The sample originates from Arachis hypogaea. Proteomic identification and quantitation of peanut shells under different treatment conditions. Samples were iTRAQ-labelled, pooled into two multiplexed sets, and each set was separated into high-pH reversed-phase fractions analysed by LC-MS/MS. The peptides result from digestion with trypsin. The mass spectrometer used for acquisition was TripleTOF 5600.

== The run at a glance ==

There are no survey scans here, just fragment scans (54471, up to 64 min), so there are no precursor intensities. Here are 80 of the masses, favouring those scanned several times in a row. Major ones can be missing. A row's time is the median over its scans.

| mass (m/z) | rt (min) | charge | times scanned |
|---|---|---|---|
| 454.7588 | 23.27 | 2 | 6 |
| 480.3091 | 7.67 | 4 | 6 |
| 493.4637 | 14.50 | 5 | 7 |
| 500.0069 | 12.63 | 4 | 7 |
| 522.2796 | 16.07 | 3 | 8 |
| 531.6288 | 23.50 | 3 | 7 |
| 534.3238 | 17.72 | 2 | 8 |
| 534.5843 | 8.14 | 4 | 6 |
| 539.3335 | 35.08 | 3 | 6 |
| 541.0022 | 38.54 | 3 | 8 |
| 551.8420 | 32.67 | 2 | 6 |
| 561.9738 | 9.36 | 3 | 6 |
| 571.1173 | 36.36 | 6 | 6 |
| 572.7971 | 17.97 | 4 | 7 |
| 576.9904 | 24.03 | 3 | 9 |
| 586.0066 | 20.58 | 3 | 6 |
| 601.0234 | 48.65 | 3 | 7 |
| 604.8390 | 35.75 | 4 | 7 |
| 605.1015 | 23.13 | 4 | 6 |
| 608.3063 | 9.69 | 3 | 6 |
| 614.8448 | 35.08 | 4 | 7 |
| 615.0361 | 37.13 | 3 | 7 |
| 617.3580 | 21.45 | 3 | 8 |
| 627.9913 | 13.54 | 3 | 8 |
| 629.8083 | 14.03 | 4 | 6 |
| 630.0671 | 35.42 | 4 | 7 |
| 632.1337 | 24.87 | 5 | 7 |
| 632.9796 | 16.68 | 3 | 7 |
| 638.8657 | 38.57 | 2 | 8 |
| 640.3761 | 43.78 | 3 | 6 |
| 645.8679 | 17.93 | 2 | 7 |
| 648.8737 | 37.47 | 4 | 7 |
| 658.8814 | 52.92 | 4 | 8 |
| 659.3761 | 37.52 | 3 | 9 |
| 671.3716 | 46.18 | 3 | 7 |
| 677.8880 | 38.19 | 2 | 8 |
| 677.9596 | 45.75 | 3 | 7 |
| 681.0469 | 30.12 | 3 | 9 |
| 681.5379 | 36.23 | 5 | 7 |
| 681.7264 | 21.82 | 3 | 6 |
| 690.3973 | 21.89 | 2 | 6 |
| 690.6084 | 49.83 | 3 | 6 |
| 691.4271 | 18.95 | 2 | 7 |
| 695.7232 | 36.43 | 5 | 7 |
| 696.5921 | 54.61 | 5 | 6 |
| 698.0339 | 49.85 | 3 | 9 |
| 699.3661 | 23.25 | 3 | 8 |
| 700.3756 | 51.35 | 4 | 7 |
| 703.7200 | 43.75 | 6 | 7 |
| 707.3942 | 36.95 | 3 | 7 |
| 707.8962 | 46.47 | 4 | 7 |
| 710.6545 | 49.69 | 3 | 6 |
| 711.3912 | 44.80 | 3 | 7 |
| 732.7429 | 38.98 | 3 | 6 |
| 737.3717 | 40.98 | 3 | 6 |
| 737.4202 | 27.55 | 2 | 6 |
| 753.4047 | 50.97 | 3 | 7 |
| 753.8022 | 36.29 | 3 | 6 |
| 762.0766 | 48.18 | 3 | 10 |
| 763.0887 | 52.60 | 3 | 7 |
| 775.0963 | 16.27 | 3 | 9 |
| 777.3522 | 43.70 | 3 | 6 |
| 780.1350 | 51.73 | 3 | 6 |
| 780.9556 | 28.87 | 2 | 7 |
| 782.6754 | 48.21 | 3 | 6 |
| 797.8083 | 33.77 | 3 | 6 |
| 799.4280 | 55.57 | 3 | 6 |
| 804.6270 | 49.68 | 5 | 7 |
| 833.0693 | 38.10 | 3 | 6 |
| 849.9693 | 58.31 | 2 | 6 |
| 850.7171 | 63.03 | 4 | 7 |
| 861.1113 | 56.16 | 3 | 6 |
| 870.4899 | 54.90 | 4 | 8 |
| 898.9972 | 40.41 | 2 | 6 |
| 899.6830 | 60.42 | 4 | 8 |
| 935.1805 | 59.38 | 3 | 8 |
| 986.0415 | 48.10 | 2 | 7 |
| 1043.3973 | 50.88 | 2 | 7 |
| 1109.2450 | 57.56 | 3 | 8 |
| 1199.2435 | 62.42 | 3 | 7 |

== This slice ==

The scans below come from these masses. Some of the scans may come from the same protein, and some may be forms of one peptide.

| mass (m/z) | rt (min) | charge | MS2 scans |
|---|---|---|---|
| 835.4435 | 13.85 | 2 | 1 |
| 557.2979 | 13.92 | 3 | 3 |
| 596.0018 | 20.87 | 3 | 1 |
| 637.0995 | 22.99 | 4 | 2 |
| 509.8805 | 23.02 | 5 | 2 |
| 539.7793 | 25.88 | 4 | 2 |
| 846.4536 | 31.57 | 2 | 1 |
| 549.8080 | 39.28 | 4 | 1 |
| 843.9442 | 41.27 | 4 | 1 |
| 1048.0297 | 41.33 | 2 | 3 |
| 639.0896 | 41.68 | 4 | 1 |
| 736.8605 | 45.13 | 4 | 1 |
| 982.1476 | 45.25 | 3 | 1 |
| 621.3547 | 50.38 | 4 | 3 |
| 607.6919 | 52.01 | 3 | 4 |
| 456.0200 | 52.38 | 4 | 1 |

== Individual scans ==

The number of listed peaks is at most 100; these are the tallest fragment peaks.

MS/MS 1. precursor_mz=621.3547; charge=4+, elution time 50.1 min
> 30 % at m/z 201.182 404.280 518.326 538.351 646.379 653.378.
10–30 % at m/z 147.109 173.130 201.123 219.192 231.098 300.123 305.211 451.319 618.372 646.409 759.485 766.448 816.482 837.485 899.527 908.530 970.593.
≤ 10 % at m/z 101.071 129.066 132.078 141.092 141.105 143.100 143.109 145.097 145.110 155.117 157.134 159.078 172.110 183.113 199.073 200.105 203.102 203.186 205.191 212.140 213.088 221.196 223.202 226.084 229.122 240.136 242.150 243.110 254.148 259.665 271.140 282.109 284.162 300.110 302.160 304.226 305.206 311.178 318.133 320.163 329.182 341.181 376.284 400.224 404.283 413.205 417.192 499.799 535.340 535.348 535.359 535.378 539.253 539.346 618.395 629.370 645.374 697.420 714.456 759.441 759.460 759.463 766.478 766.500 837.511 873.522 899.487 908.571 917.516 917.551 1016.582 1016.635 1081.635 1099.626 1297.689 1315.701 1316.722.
Candidate sequences:
1) (+304.21)-VNQIGTVTESIQAALDSK(+304.21): 0.99
From: phosphopyruvate hydratase (Ahy_B10g105156, A0A444X7E6)
Interpreted peaks: 646.379 = b3, 404.280 = b1, 518.326 = b2, 653.378 = y3, 538.351 = y2, 305.211 = tag ion, 451.319 = y1, 899.527 = b6-18, 173.130 = int(TV-28), 766.448 = y4, 908.530 = y6, 816.482 = b5, 201.123 = int(TV), 231.098 = int(TE), 376.284 = a1, 837.511 = y5, 618.395 = a3, 183.113 = int(TV-18), 242.150 = int(QI), 203.102 = int(TE-28), 1316.722 = b10-17, 243.110 = int(NQ), 1315.701 = b10-18, 101.071 = immonium Q, 200.105 = int(QA), 917.551 = b6, 329.182 = int(SIQ), 159.078 = int(GT), 213.088 = int(TE-18), 759.463 = b4, 1099.626 = b8-18, 271.140 = int(QAA)

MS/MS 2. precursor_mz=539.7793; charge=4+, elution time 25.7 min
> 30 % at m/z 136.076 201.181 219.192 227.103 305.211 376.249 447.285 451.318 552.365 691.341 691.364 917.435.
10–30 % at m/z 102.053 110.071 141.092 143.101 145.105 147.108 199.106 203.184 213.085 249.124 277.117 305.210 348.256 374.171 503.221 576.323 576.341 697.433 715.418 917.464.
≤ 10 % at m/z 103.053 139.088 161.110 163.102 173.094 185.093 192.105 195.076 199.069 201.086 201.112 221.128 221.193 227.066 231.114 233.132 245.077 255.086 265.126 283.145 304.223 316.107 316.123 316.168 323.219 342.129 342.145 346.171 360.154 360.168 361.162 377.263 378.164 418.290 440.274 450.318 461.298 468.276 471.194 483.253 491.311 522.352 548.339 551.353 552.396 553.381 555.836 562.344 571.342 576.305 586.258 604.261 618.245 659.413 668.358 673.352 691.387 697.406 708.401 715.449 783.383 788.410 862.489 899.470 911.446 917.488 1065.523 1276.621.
Candidate sequences:
1) (+304.21)-AAEDPEFETFYTK(+304.21): 0.99
From: Photosystem II D2 protein (DS421_19g655850, A0A6B9V8M8)
Interpreted peaks: 136.076 = immonium Y, 376.249 = b1, 451.318 = y1, 691.364 = b4, 552.365 = y2, 447.285 = b2, 305.211 = tag ion, 715.418 = y3, 917.464 = b6, 576.323 = b3, 374.171 = int(PEF), 348.256 = a1, 342.129 = int(EDP), 360.154 = int(FET-18), 378.164 = int(FET), 604.261 = int(PEFET), 862.489 = y4, 1276.621 = b9-18, 697.406 = y3-18, 788.410 = b5, 673.352 = b4-18, 548.339 = a3

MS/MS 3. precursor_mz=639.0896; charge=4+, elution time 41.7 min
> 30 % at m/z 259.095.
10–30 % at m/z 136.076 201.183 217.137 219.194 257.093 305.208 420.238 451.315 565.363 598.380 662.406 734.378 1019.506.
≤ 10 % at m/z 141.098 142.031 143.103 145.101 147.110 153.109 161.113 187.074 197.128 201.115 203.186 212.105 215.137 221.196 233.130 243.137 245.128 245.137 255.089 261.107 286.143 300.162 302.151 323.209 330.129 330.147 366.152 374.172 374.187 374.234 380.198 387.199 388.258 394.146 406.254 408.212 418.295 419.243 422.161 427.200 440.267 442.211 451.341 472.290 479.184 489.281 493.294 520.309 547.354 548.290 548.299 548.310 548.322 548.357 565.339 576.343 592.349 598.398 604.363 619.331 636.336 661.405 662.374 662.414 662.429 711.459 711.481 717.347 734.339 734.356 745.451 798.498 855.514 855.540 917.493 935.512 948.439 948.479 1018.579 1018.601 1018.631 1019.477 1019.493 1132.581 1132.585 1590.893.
Candidate sequences:
1) (+304.21)-N(+0.98)QADVDAIMLEIDGTPNK(+304.21): 0.98
From: phosphopyruvate hydratase (Ahy_B10g105156, A0A444X7E6)
Interpreted peaks: 420.238 = b1, 451.315 = y1, 565.363 = y2, 948.439 = b6, 619.331 = b3, 734.356 = b4, 662.414 = y3, 1019.493 = b7, 548.299 = b2, 1132.581 = b8, 935.512 = y6, 717.347 = b4-17, 745.451 = y4-18, 520.309 = a2, 917.493 = y6-18

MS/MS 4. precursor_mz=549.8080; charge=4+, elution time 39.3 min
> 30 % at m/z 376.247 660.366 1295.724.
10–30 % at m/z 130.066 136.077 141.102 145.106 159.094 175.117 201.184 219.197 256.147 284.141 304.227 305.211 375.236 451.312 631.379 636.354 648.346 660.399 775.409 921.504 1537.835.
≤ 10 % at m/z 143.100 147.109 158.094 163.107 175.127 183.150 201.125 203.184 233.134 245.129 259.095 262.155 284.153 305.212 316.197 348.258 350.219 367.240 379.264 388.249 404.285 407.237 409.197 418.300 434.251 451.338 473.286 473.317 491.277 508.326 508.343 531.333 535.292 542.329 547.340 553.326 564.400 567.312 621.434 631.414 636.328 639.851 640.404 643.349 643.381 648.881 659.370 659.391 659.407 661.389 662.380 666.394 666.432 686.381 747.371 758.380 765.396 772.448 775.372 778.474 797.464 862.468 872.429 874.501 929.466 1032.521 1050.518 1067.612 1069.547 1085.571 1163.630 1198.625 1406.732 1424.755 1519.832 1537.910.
Candidate sequences:
1) (+304.21)-APWLEPLRGPN(+0.98)GLDLSR: 0.99
From: Photosystem II D2 protein (DS421_19g655850, A0A6B9V8M8)
Interpreted peaks: 376.247 = b1, 1295.724 = y12, 660.366 = y6, 159.094 = immonium W, 648.346 = y12^2+, 375.236 = y3, 284.141 = int(PW), 1537.835 = y14, 175.117 = y1, 631.379 = a3, 256.147 = int(PW-28), 775.409 = y7, 1424.755 = y13, 1406.732 = y13-18, 929.466 = y9, 659.391 = b3, 348.258 = a1, 305.212 = tag ion, 245.129 = y2-17, 639.851 = y12-17^2+, 158.094 = y1-17, 262.155 = y2, 201.125 = int(LS), 862.468 = y15^2+, 1519.832 = b11-17, 758.380 = y7-17, 643.349 = y6-17, 1085.571 = y10

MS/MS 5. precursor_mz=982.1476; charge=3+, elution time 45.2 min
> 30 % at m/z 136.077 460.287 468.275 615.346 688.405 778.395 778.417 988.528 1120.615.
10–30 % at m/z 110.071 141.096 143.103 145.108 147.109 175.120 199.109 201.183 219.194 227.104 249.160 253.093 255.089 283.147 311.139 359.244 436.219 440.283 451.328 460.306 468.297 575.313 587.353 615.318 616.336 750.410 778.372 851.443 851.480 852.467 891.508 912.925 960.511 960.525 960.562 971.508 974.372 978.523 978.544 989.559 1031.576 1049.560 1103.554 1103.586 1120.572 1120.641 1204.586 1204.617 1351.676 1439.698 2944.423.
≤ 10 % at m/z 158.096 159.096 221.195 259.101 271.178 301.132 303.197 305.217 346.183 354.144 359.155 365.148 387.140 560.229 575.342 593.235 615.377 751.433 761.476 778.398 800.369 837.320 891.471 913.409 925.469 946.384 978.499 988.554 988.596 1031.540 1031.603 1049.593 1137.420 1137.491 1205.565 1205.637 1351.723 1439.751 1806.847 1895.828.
Candidate sequences:
1) (+304.21)-YFYLSAAPEC(+57.02)SFTDHYLDTAIR: 0.99
From: Acidic endochitinase (DS421_19g668200, A0A6B9VCC1)
Interpreted peaks: 988.528 = y8, 460.287 = y4, 615.346 = b2, 468.275 = b1, 1120.615 = b7, 136.077 = immonium Y, 688.405 = y6, 960.511 = b5-18, 2944.423 = prec, 175.120 = y1, 891.508 = b4, 227.104 = int(PE), 978.523 = b5, 587.353 = a2, 283.147 = int(FY-28), 1049.560 = b6, 575.313 = y5, 110.071 = immonium H, 912.925 = y15^2+, 199.109 = int(PE-28), 440.283 = a1, 253.093 = int(DH), 311.139 = int(FY), 1103.554 = y9, 971.508 = y8-17, 1351.676 = y11, 359.244 = y3, 1204.586 = y10, 750.410 = a3, 301.132 = int(HY), 1031.540 = b6-18, 1806.847 = y15-18, 271.178 = y2-17, 1895.828 = y16, 354.144 = int(TDH), 778.398 = b3

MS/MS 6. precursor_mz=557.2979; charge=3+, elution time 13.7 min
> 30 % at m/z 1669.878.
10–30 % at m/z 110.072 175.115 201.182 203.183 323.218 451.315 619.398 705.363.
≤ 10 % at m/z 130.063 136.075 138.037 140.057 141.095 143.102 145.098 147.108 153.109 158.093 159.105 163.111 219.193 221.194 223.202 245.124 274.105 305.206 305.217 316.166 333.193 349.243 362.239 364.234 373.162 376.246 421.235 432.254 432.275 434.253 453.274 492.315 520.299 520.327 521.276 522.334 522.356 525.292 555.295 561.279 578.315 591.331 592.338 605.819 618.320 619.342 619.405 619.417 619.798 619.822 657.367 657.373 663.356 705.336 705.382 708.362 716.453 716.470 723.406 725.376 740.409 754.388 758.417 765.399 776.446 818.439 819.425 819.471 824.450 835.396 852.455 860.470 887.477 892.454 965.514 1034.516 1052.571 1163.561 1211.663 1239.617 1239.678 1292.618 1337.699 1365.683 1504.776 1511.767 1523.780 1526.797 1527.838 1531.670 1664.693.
Candidate sequences:
1) (+304.21)-FRDEISGEVASR: 0.90
From: Serine aminopeptidase S33 domain-containing protein (Ahy_B06g081144, A0A444YK88)
Interpreted peaks: 1669.878 = prec, 705.363 = y7, 723.406 = b3, 432.254 = y4, 618.320 = y6, 852.455 = b4, 619.822 = b8^2+, 333.193 = y3, 158.093 = y1-17, 1337.699 = b9, 245.124 = y2-17, 555.295 = b7^2+, 1052.571 = b6, 818.439 = y8, 316.166 = y3-17

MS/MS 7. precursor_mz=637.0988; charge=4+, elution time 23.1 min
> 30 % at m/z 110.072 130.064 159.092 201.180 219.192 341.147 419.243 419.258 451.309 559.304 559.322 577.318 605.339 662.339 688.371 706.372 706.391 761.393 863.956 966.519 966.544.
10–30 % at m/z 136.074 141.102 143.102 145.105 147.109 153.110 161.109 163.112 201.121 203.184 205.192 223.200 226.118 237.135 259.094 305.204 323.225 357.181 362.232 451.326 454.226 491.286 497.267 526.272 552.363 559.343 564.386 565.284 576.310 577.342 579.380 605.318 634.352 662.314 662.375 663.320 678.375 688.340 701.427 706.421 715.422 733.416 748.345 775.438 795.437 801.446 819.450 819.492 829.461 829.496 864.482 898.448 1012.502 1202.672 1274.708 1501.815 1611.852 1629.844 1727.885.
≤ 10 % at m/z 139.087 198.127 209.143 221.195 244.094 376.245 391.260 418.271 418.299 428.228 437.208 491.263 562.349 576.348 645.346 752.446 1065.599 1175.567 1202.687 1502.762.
Candidate sequences:
1) (+304.21)-NWTIPQDLAHVHNYTK(+304.21): 0.99
From: Glutathione S-transferase (Ahy_B09g099553, A0A444XU46)
Interpreted peaks: 688.371 = b3-18, 419.258 = b1, 706.391 = b3, 110.072 = immonium H, 341.147 = int(PQD), 966.519 = y5, 605.339 = b2, 863.956 = y12^2+, 159.092 = immonium W, 451.326 = y1, 577.342 = a2, 136.074 = immonium Y, 552.363 = y2, 801.446 = b4-18, 1501.815 = y10, 1629.844 = y11, 715.422 = y3, 1611.852 = y11-18, 829.461 = y4, 454.226 = int(IPQD), 1202.672 = y7, 576.310 = y12^3+, 678.375 = a3, 391.260 = a1, 1065.599 = y6

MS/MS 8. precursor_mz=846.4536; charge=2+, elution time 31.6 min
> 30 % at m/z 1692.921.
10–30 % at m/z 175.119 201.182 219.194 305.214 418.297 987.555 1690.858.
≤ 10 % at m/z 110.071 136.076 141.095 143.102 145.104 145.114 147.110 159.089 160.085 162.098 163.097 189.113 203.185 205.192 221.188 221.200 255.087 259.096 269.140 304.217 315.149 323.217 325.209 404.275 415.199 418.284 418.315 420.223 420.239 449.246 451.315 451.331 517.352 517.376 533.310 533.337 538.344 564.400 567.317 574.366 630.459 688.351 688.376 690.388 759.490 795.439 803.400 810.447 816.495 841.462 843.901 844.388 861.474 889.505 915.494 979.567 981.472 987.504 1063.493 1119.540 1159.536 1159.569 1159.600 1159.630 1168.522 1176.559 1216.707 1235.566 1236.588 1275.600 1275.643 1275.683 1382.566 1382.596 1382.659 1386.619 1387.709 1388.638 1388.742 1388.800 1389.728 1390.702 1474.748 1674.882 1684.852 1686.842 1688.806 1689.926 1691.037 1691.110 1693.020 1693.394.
Candidate sequences: unassigned

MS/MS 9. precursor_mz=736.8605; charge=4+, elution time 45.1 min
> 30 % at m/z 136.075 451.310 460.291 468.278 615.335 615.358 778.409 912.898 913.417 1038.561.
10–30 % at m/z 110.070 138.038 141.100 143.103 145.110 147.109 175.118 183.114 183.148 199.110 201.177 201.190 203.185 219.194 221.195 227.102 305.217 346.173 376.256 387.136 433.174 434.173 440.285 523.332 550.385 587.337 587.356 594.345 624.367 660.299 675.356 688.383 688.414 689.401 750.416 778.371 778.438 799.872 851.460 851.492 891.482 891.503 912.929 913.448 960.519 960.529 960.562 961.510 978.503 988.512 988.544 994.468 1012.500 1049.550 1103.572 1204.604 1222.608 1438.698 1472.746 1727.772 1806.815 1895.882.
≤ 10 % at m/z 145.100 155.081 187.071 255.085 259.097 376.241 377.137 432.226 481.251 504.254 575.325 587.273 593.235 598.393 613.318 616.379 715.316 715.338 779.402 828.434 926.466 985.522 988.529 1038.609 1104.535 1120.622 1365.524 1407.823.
The same neutral mass as scan 5, in a different charge state and at about the same time. The peaks in common include scan 5's b3, b6, y1, y4, y5, y8, y10 and y15^2+.
Candidate sequences:
1) (+304.21)-YFYLSAAPEC(+57.02)SFTDHYLDTAIR: 0.99
From: Acidic endochitinase (DS421_19g668200, A0A6B9VCC1)
Interpreted peaks: 136.075 = immonium Y, 778.409 = b3, 615.335 = b2, 460.291 = y4, 468.278 = b1, 851.460 = y7, 912.929 = y15^2+, 175.118 = y1, 1438.698 = y12, 750.416 = a3, 1895.882 = y16, 1204.604 = y10, 110.070 = immonium H, 387.136 = int(PEC(+57.02)), 799.872 = y13^2+, 960.519 = b5-18, 440.285 = a1, 1727.772 = y14, 1806.815 = y15-18, 891.482 = b4, 587.356 = a2, 1049.550 = b6, 575.325 = y5, 988.529 = y8

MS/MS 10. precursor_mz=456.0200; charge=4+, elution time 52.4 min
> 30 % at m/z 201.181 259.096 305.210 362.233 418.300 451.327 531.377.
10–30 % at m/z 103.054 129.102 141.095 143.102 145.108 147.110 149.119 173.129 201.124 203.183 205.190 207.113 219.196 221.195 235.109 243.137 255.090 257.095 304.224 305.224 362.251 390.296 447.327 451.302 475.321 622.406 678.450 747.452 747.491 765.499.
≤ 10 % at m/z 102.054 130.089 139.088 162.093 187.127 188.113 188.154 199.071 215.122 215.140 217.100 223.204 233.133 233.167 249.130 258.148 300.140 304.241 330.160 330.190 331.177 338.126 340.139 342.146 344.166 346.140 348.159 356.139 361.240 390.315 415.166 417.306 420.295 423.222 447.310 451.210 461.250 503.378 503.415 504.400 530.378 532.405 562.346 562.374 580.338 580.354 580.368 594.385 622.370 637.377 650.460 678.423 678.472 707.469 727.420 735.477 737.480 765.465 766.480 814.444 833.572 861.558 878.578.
Candidate sequences:
1) (+304.21)-LLFSLESFEK(+304.21): 0.99
From: Glutathione S-transferase (Ahy_B09g099553, A0A444XU46)
Interpreted peaks: 418.300 = b1, 531.377 = b2, 305.210 = tag ion, 390.296 = a1, 678.450 = b3, 562.346 = y2-18, 102.054 = immonium E, 503.378 = a2, 580.354 = y2, 650.460 = a3, 727.420 = y3, 878.578 = b5

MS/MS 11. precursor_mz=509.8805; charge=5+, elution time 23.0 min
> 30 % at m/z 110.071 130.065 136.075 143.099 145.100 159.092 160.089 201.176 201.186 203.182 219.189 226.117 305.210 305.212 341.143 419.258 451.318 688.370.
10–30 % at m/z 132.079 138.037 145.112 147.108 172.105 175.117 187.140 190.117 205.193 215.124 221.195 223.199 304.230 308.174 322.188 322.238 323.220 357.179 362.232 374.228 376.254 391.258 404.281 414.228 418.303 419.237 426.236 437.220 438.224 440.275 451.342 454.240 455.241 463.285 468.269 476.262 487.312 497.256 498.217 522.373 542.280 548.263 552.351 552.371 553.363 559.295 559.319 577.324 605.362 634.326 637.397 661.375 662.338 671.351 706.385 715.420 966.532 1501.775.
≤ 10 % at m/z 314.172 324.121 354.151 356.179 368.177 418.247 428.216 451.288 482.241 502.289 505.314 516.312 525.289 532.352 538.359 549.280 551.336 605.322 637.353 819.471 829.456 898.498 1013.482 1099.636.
The same neutral mass as scan 7, at another charge and at about the same time. Shared peaks include that scan's b1, b3, y1, y2, y3 and y5.
Candidate sequences:
1) (+304.21)-NWTIPQDLAHVHNYTK(+304.21): 0.99
From: Glutathione S-transferase (Ahy_B09g099553, A0A444XU46)
Interpreted peaks: 419.258 = b1, 110.071 = immonium H, 159.092 = immonium W, 451.318 = y1, 136.075 = immonium Y, 305.212 = tag ion, 688.370 = b3-18, 391.258 = a1, 966.532 = y5, 322.188 = int(LAH), 715.420 = y3, 357.179 = int(QDL), 552.371 = y2, 706.385 = b3, 308.174 = int(AHV), 428.216 = int(QDLA), 898.498 = b5-18, 637.353 = y8^2+, 819.471 = b4

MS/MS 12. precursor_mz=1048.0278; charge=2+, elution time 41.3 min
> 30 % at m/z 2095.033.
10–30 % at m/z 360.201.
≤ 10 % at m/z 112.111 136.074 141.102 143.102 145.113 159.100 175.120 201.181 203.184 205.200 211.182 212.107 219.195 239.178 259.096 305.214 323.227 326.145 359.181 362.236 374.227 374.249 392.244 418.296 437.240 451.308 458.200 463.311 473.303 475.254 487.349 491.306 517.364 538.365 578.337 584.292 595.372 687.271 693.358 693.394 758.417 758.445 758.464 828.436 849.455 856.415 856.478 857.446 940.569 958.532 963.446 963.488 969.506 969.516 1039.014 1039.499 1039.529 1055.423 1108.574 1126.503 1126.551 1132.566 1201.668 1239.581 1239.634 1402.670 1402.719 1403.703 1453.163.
Candidate sequences:
1) (+304.21)-SVSDYLYNNFLN(+0.98)GQR: 0.98
From: Acidic endochitinase (DS421_19g668200, A0A6B9VCC1)
Interpreted peaks: 2095.033 = prec, 360.201 = y3, 392.244 = b1, 693.358 = b4, 175.120 = y1, 1402.670 = y11, 305.214 = tag ion, 969.516 = b6, 491.306 = b2, 1239.634 = y10, 473.303 = b2-18, 1132.566 = b7, 1039.499 = prec-17^2+, 578.337 = b3, 463.311 = a2, 136.074 = immonium Y, 458.200 = y4-17, 963.446 = y8, 1039.014 = prec-18^2+

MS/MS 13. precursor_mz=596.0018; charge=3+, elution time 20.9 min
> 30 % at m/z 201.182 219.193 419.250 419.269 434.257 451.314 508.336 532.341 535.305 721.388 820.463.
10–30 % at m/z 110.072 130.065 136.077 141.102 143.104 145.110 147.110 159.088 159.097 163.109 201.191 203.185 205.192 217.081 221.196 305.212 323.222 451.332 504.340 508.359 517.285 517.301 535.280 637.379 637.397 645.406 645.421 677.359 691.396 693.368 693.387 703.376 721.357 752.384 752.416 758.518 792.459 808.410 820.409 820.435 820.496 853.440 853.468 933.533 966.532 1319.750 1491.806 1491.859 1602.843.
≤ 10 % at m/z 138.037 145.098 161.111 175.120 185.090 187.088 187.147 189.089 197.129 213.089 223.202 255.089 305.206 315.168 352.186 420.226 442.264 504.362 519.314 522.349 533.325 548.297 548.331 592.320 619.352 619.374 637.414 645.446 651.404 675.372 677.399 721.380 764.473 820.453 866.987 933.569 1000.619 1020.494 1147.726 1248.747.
Candidate sequences:
1) (+304.21)-ETWVLTDEGK(+304.21): 0.99
From: PheRS DNA binding domain-containing protein (Ahy_B03g068108, A0A445A8P6)
Interpreted peaks: 434.257 = b1, 535.305 = b2, 451.314 = y1, 508.336 = y2, 305.212 = tag ion, 637.379 = y3, 703.376 = b3-18, 853.468 = y5, 517.285 = b2-18, 752.416 = y4, 693.387 = a3, 933.533 = b5, 966.532 = y6, 792.459 = a4, 619.374 = y3-18, 820.453 = b4, 721.380 = b3

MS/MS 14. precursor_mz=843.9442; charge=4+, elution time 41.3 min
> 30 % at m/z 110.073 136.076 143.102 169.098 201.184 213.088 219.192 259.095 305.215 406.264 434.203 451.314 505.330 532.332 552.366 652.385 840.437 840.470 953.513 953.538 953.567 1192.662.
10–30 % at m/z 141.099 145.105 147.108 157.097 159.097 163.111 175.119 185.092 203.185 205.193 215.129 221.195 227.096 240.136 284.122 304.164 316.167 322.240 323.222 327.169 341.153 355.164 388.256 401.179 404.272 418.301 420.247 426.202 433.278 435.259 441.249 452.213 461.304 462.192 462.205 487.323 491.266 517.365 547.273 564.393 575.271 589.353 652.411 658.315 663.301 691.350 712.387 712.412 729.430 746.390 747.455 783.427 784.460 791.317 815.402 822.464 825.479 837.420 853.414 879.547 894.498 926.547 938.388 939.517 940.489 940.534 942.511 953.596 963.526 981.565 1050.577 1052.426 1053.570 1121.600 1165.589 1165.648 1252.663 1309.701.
Candidate sequences:
1) (+304.21)-TVFMGLPAAPDAAPSGGYISPQDLC(+57.02)TK(+304.21): 0.99
From: Acidic endochitinase (DS421_19g668200, A0A6B9VCC1)
Interpreted peaks: 451.314 = y1, 953.538 = b6, 840.470 = b5, 136.076 = immonium Y, 1192.662 = b9, 552.366 = y2, 406.264 = b1, 505.330 = b2, 652.385 = b3, 825.479 = y4, 284.122 = int(APD), 1050.577 = b7, 712.387 = y3, 783.427 = b4, 462.192 = int(PSGGY), 487.323 = b2-18, 822.464 = b5-18, 940.489 = y15-18^2+, 1252.663 = y8, 452.213 = int(PAAPD)

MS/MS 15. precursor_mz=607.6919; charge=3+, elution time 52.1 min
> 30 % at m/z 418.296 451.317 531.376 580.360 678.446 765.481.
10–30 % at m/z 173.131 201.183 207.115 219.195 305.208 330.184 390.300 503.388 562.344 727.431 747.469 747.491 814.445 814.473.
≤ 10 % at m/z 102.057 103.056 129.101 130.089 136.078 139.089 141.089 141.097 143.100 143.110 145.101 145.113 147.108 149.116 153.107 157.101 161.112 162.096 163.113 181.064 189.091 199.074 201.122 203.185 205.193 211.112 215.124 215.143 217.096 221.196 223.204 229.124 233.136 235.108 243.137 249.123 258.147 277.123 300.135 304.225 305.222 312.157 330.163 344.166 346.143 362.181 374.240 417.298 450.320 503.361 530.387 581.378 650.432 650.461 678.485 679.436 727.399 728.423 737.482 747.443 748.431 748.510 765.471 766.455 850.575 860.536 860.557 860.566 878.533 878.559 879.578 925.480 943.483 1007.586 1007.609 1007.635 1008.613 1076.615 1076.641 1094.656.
The same neutral mass as scan 10, at another charge and at about the same time. The peaks in common include that scan's b1, b2, b3, b5, y2 and y3.
Candidate sequences:
1) (+304.21)-LLFSLESFEK(+304.21): 0.99
From: Glutathione S-transferase (Ahy_B09g099553, A0A444XU46)
Interpreted peaks: 418.296 = b1, 531.376 = b2, 451.317 = y1, 765.481 = b4, 580.360 = y2, 678.446 = b3, 747.469 = b4-18, 814.473 = y4, 562.344 = y2-18, 390.300 = a1, 503.388 = a2, 727.431 = y3, 217.096 = int(FS-18), 1076.641 = b7-18, 650.461 = a3, 235.108 = int(FS), 201.122 = int(SL), 878.559 = b5, 737.482 = a4, 860.557 = b5-18, 925.480 = y5-18, 1008.613 = b6 isotope, 1007.609 = b6, 1094.656 = b7, 850.575 = a5

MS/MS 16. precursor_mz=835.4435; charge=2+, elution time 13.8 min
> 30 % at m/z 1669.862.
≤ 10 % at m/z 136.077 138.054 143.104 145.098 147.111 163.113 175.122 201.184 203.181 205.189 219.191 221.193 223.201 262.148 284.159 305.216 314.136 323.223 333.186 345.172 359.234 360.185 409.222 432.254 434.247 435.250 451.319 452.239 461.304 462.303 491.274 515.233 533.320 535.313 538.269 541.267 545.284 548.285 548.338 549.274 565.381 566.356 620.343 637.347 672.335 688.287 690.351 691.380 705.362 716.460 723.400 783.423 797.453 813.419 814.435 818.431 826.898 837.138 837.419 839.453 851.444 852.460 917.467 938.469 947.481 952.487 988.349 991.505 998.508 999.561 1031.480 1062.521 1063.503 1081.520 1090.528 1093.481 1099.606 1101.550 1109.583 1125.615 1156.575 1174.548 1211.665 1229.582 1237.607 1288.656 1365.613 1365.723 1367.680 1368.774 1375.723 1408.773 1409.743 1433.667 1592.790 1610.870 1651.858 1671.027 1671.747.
The same neutral mass as scan 6, in a different charge state and at about the same time. Recurring here: scan 6's b3, b4, y3, y4, y7 and y8.
Candidate sequences:
1) (+304.21)-FRDEISGEVASR: 0.90
From: Serine aminopeptidase S33 domain-containing protein (Ahy_B06g081144, A0A444YK88)
Interpreted peaks: 1669.862 = prec, 262.148 = y2, 705.362 = y7, 723.400 = b3, 432.254 = y4, 1109.583 = b7, 175.122 = y1, 818.431 = y8, 852.460 = b4, 947.481 = y9, 333.186 = y3, 1062.521 = y10

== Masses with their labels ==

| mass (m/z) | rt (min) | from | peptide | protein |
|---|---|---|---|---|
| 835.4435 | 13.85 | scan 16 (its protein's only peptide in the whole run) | (+304.21)-FRDEISGEVASR | Serine aminopeptidase S33 domain-containing protein (A0A444YK88) (rests on one peptide) |
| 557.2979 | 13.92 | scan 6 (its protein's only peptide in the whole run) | (+304.21)-FRDEISGEVASR | Serine aminopeptidase S33 domain-containing protein (A0A444YK88) (rests on one peptide) |
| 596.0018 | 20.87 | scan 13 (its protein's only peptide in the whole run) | (+304.21)-ETWVLTDEGK(+304.21) | PheRS DNA binding domain-containing protein (A0A445A8P6) (rests on one peptide) |
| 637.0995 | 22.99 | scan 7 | (+304.21)-NWTIPQDLAHVHNYTK(+304.21) | Glutathione S-transferase (A0A444XU46) |
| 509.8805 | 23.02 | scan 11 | (+304.21)-NWTIPQDLAHVHNYTK(+304.21) | Glutathione S-transferase (A0A444XU46) |
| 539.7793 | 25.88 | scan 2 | (+304.21)-AAEDPEFETFYTK(+304.21) | Photosystem II D2 protein (A0A6B9V8M8) |
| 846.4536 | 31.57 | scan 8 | unlabelled | - |
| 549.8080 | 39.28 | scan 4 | (+304.21)-APWLEPLRGPN(+0.98)GLDLSR | Photosystem II D2 protein (A0A6B9V8M8) |
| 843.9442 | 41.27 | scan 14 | (+304.21)-TVFMGLPAAPDAAPSGGYISPQDLC(+57.02)TK(+304.21) | Acidic endochitinase (A0A6B9VCC1) |
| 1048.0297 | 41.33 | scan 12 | (+304.21)-SVSDYLYNNFLN(+0.98)GQR | Acidic endochitinase (A0A6B9VCC1) |
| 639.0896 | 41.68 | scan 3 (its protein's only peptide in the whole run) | (+304.21)-N(+0.98)QADVDAIMLEIDGTPNK(+304.21) | phosphopyruvate hydratase (A0A444X7E6) (rests on one peptide) |
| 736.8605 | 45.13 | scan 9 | (+304.21)-YFYLSAAPEC(+57.02)SFTDHYLDTAIR | Acidic endochitinase (A0A6B9VCC1) |
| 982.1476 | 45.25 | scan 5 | (+304.21)-YFYLSAAPEC(+57.02)SFTDHYLDTAIR | Acidic endochitinase (A0A6B9VCC1) |
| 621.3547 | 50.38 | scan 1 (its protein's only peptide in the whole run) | (+304.21)-VNQIGTVTESIQAALDSK(+304.21) | phosphopyruvate hydratase (A0A444X7E6) (rests on one peptide) |
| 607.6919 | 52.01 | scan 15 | (+304.21)-LLFSLESFEK(+304.21) | Glutathione S-transferase (A0A444XU46) |
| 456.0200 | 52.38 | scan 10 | (+304.21)-LLFSLESFEK(+304.21) | Glutathione S-transferase (A0A444XU46) |

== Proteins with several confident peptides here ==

- Scans 1 and 3: 2 peptides of phosphopyruvate hydratase (Ahy_B10g105156, A0A444X7E6). These scans cover residues 144-161 and 404-421 of its 490 residues.
- Scans 2 and 4: 2 peptides of Photosystem II D2 protein (DS421_19g655850, A0A6B9V8M8). These scans cover residues 306-318 and 576-592 of its 686 residues.
- Scans 5, 9, 12 and 14: 3 peptides of Acidic endochitinase (DS421_19g668200, A0A6B9VCC1). These scans cover residues 123-137, 176-197 and 240-266 of its 339 residues.
- Scans 7, 10, 11 and 15: 2 peptides of Glutathione S-transferase (Ahy_B09g099553, A0A444XU46). These scans cover residues 169-194 of its 212 residues.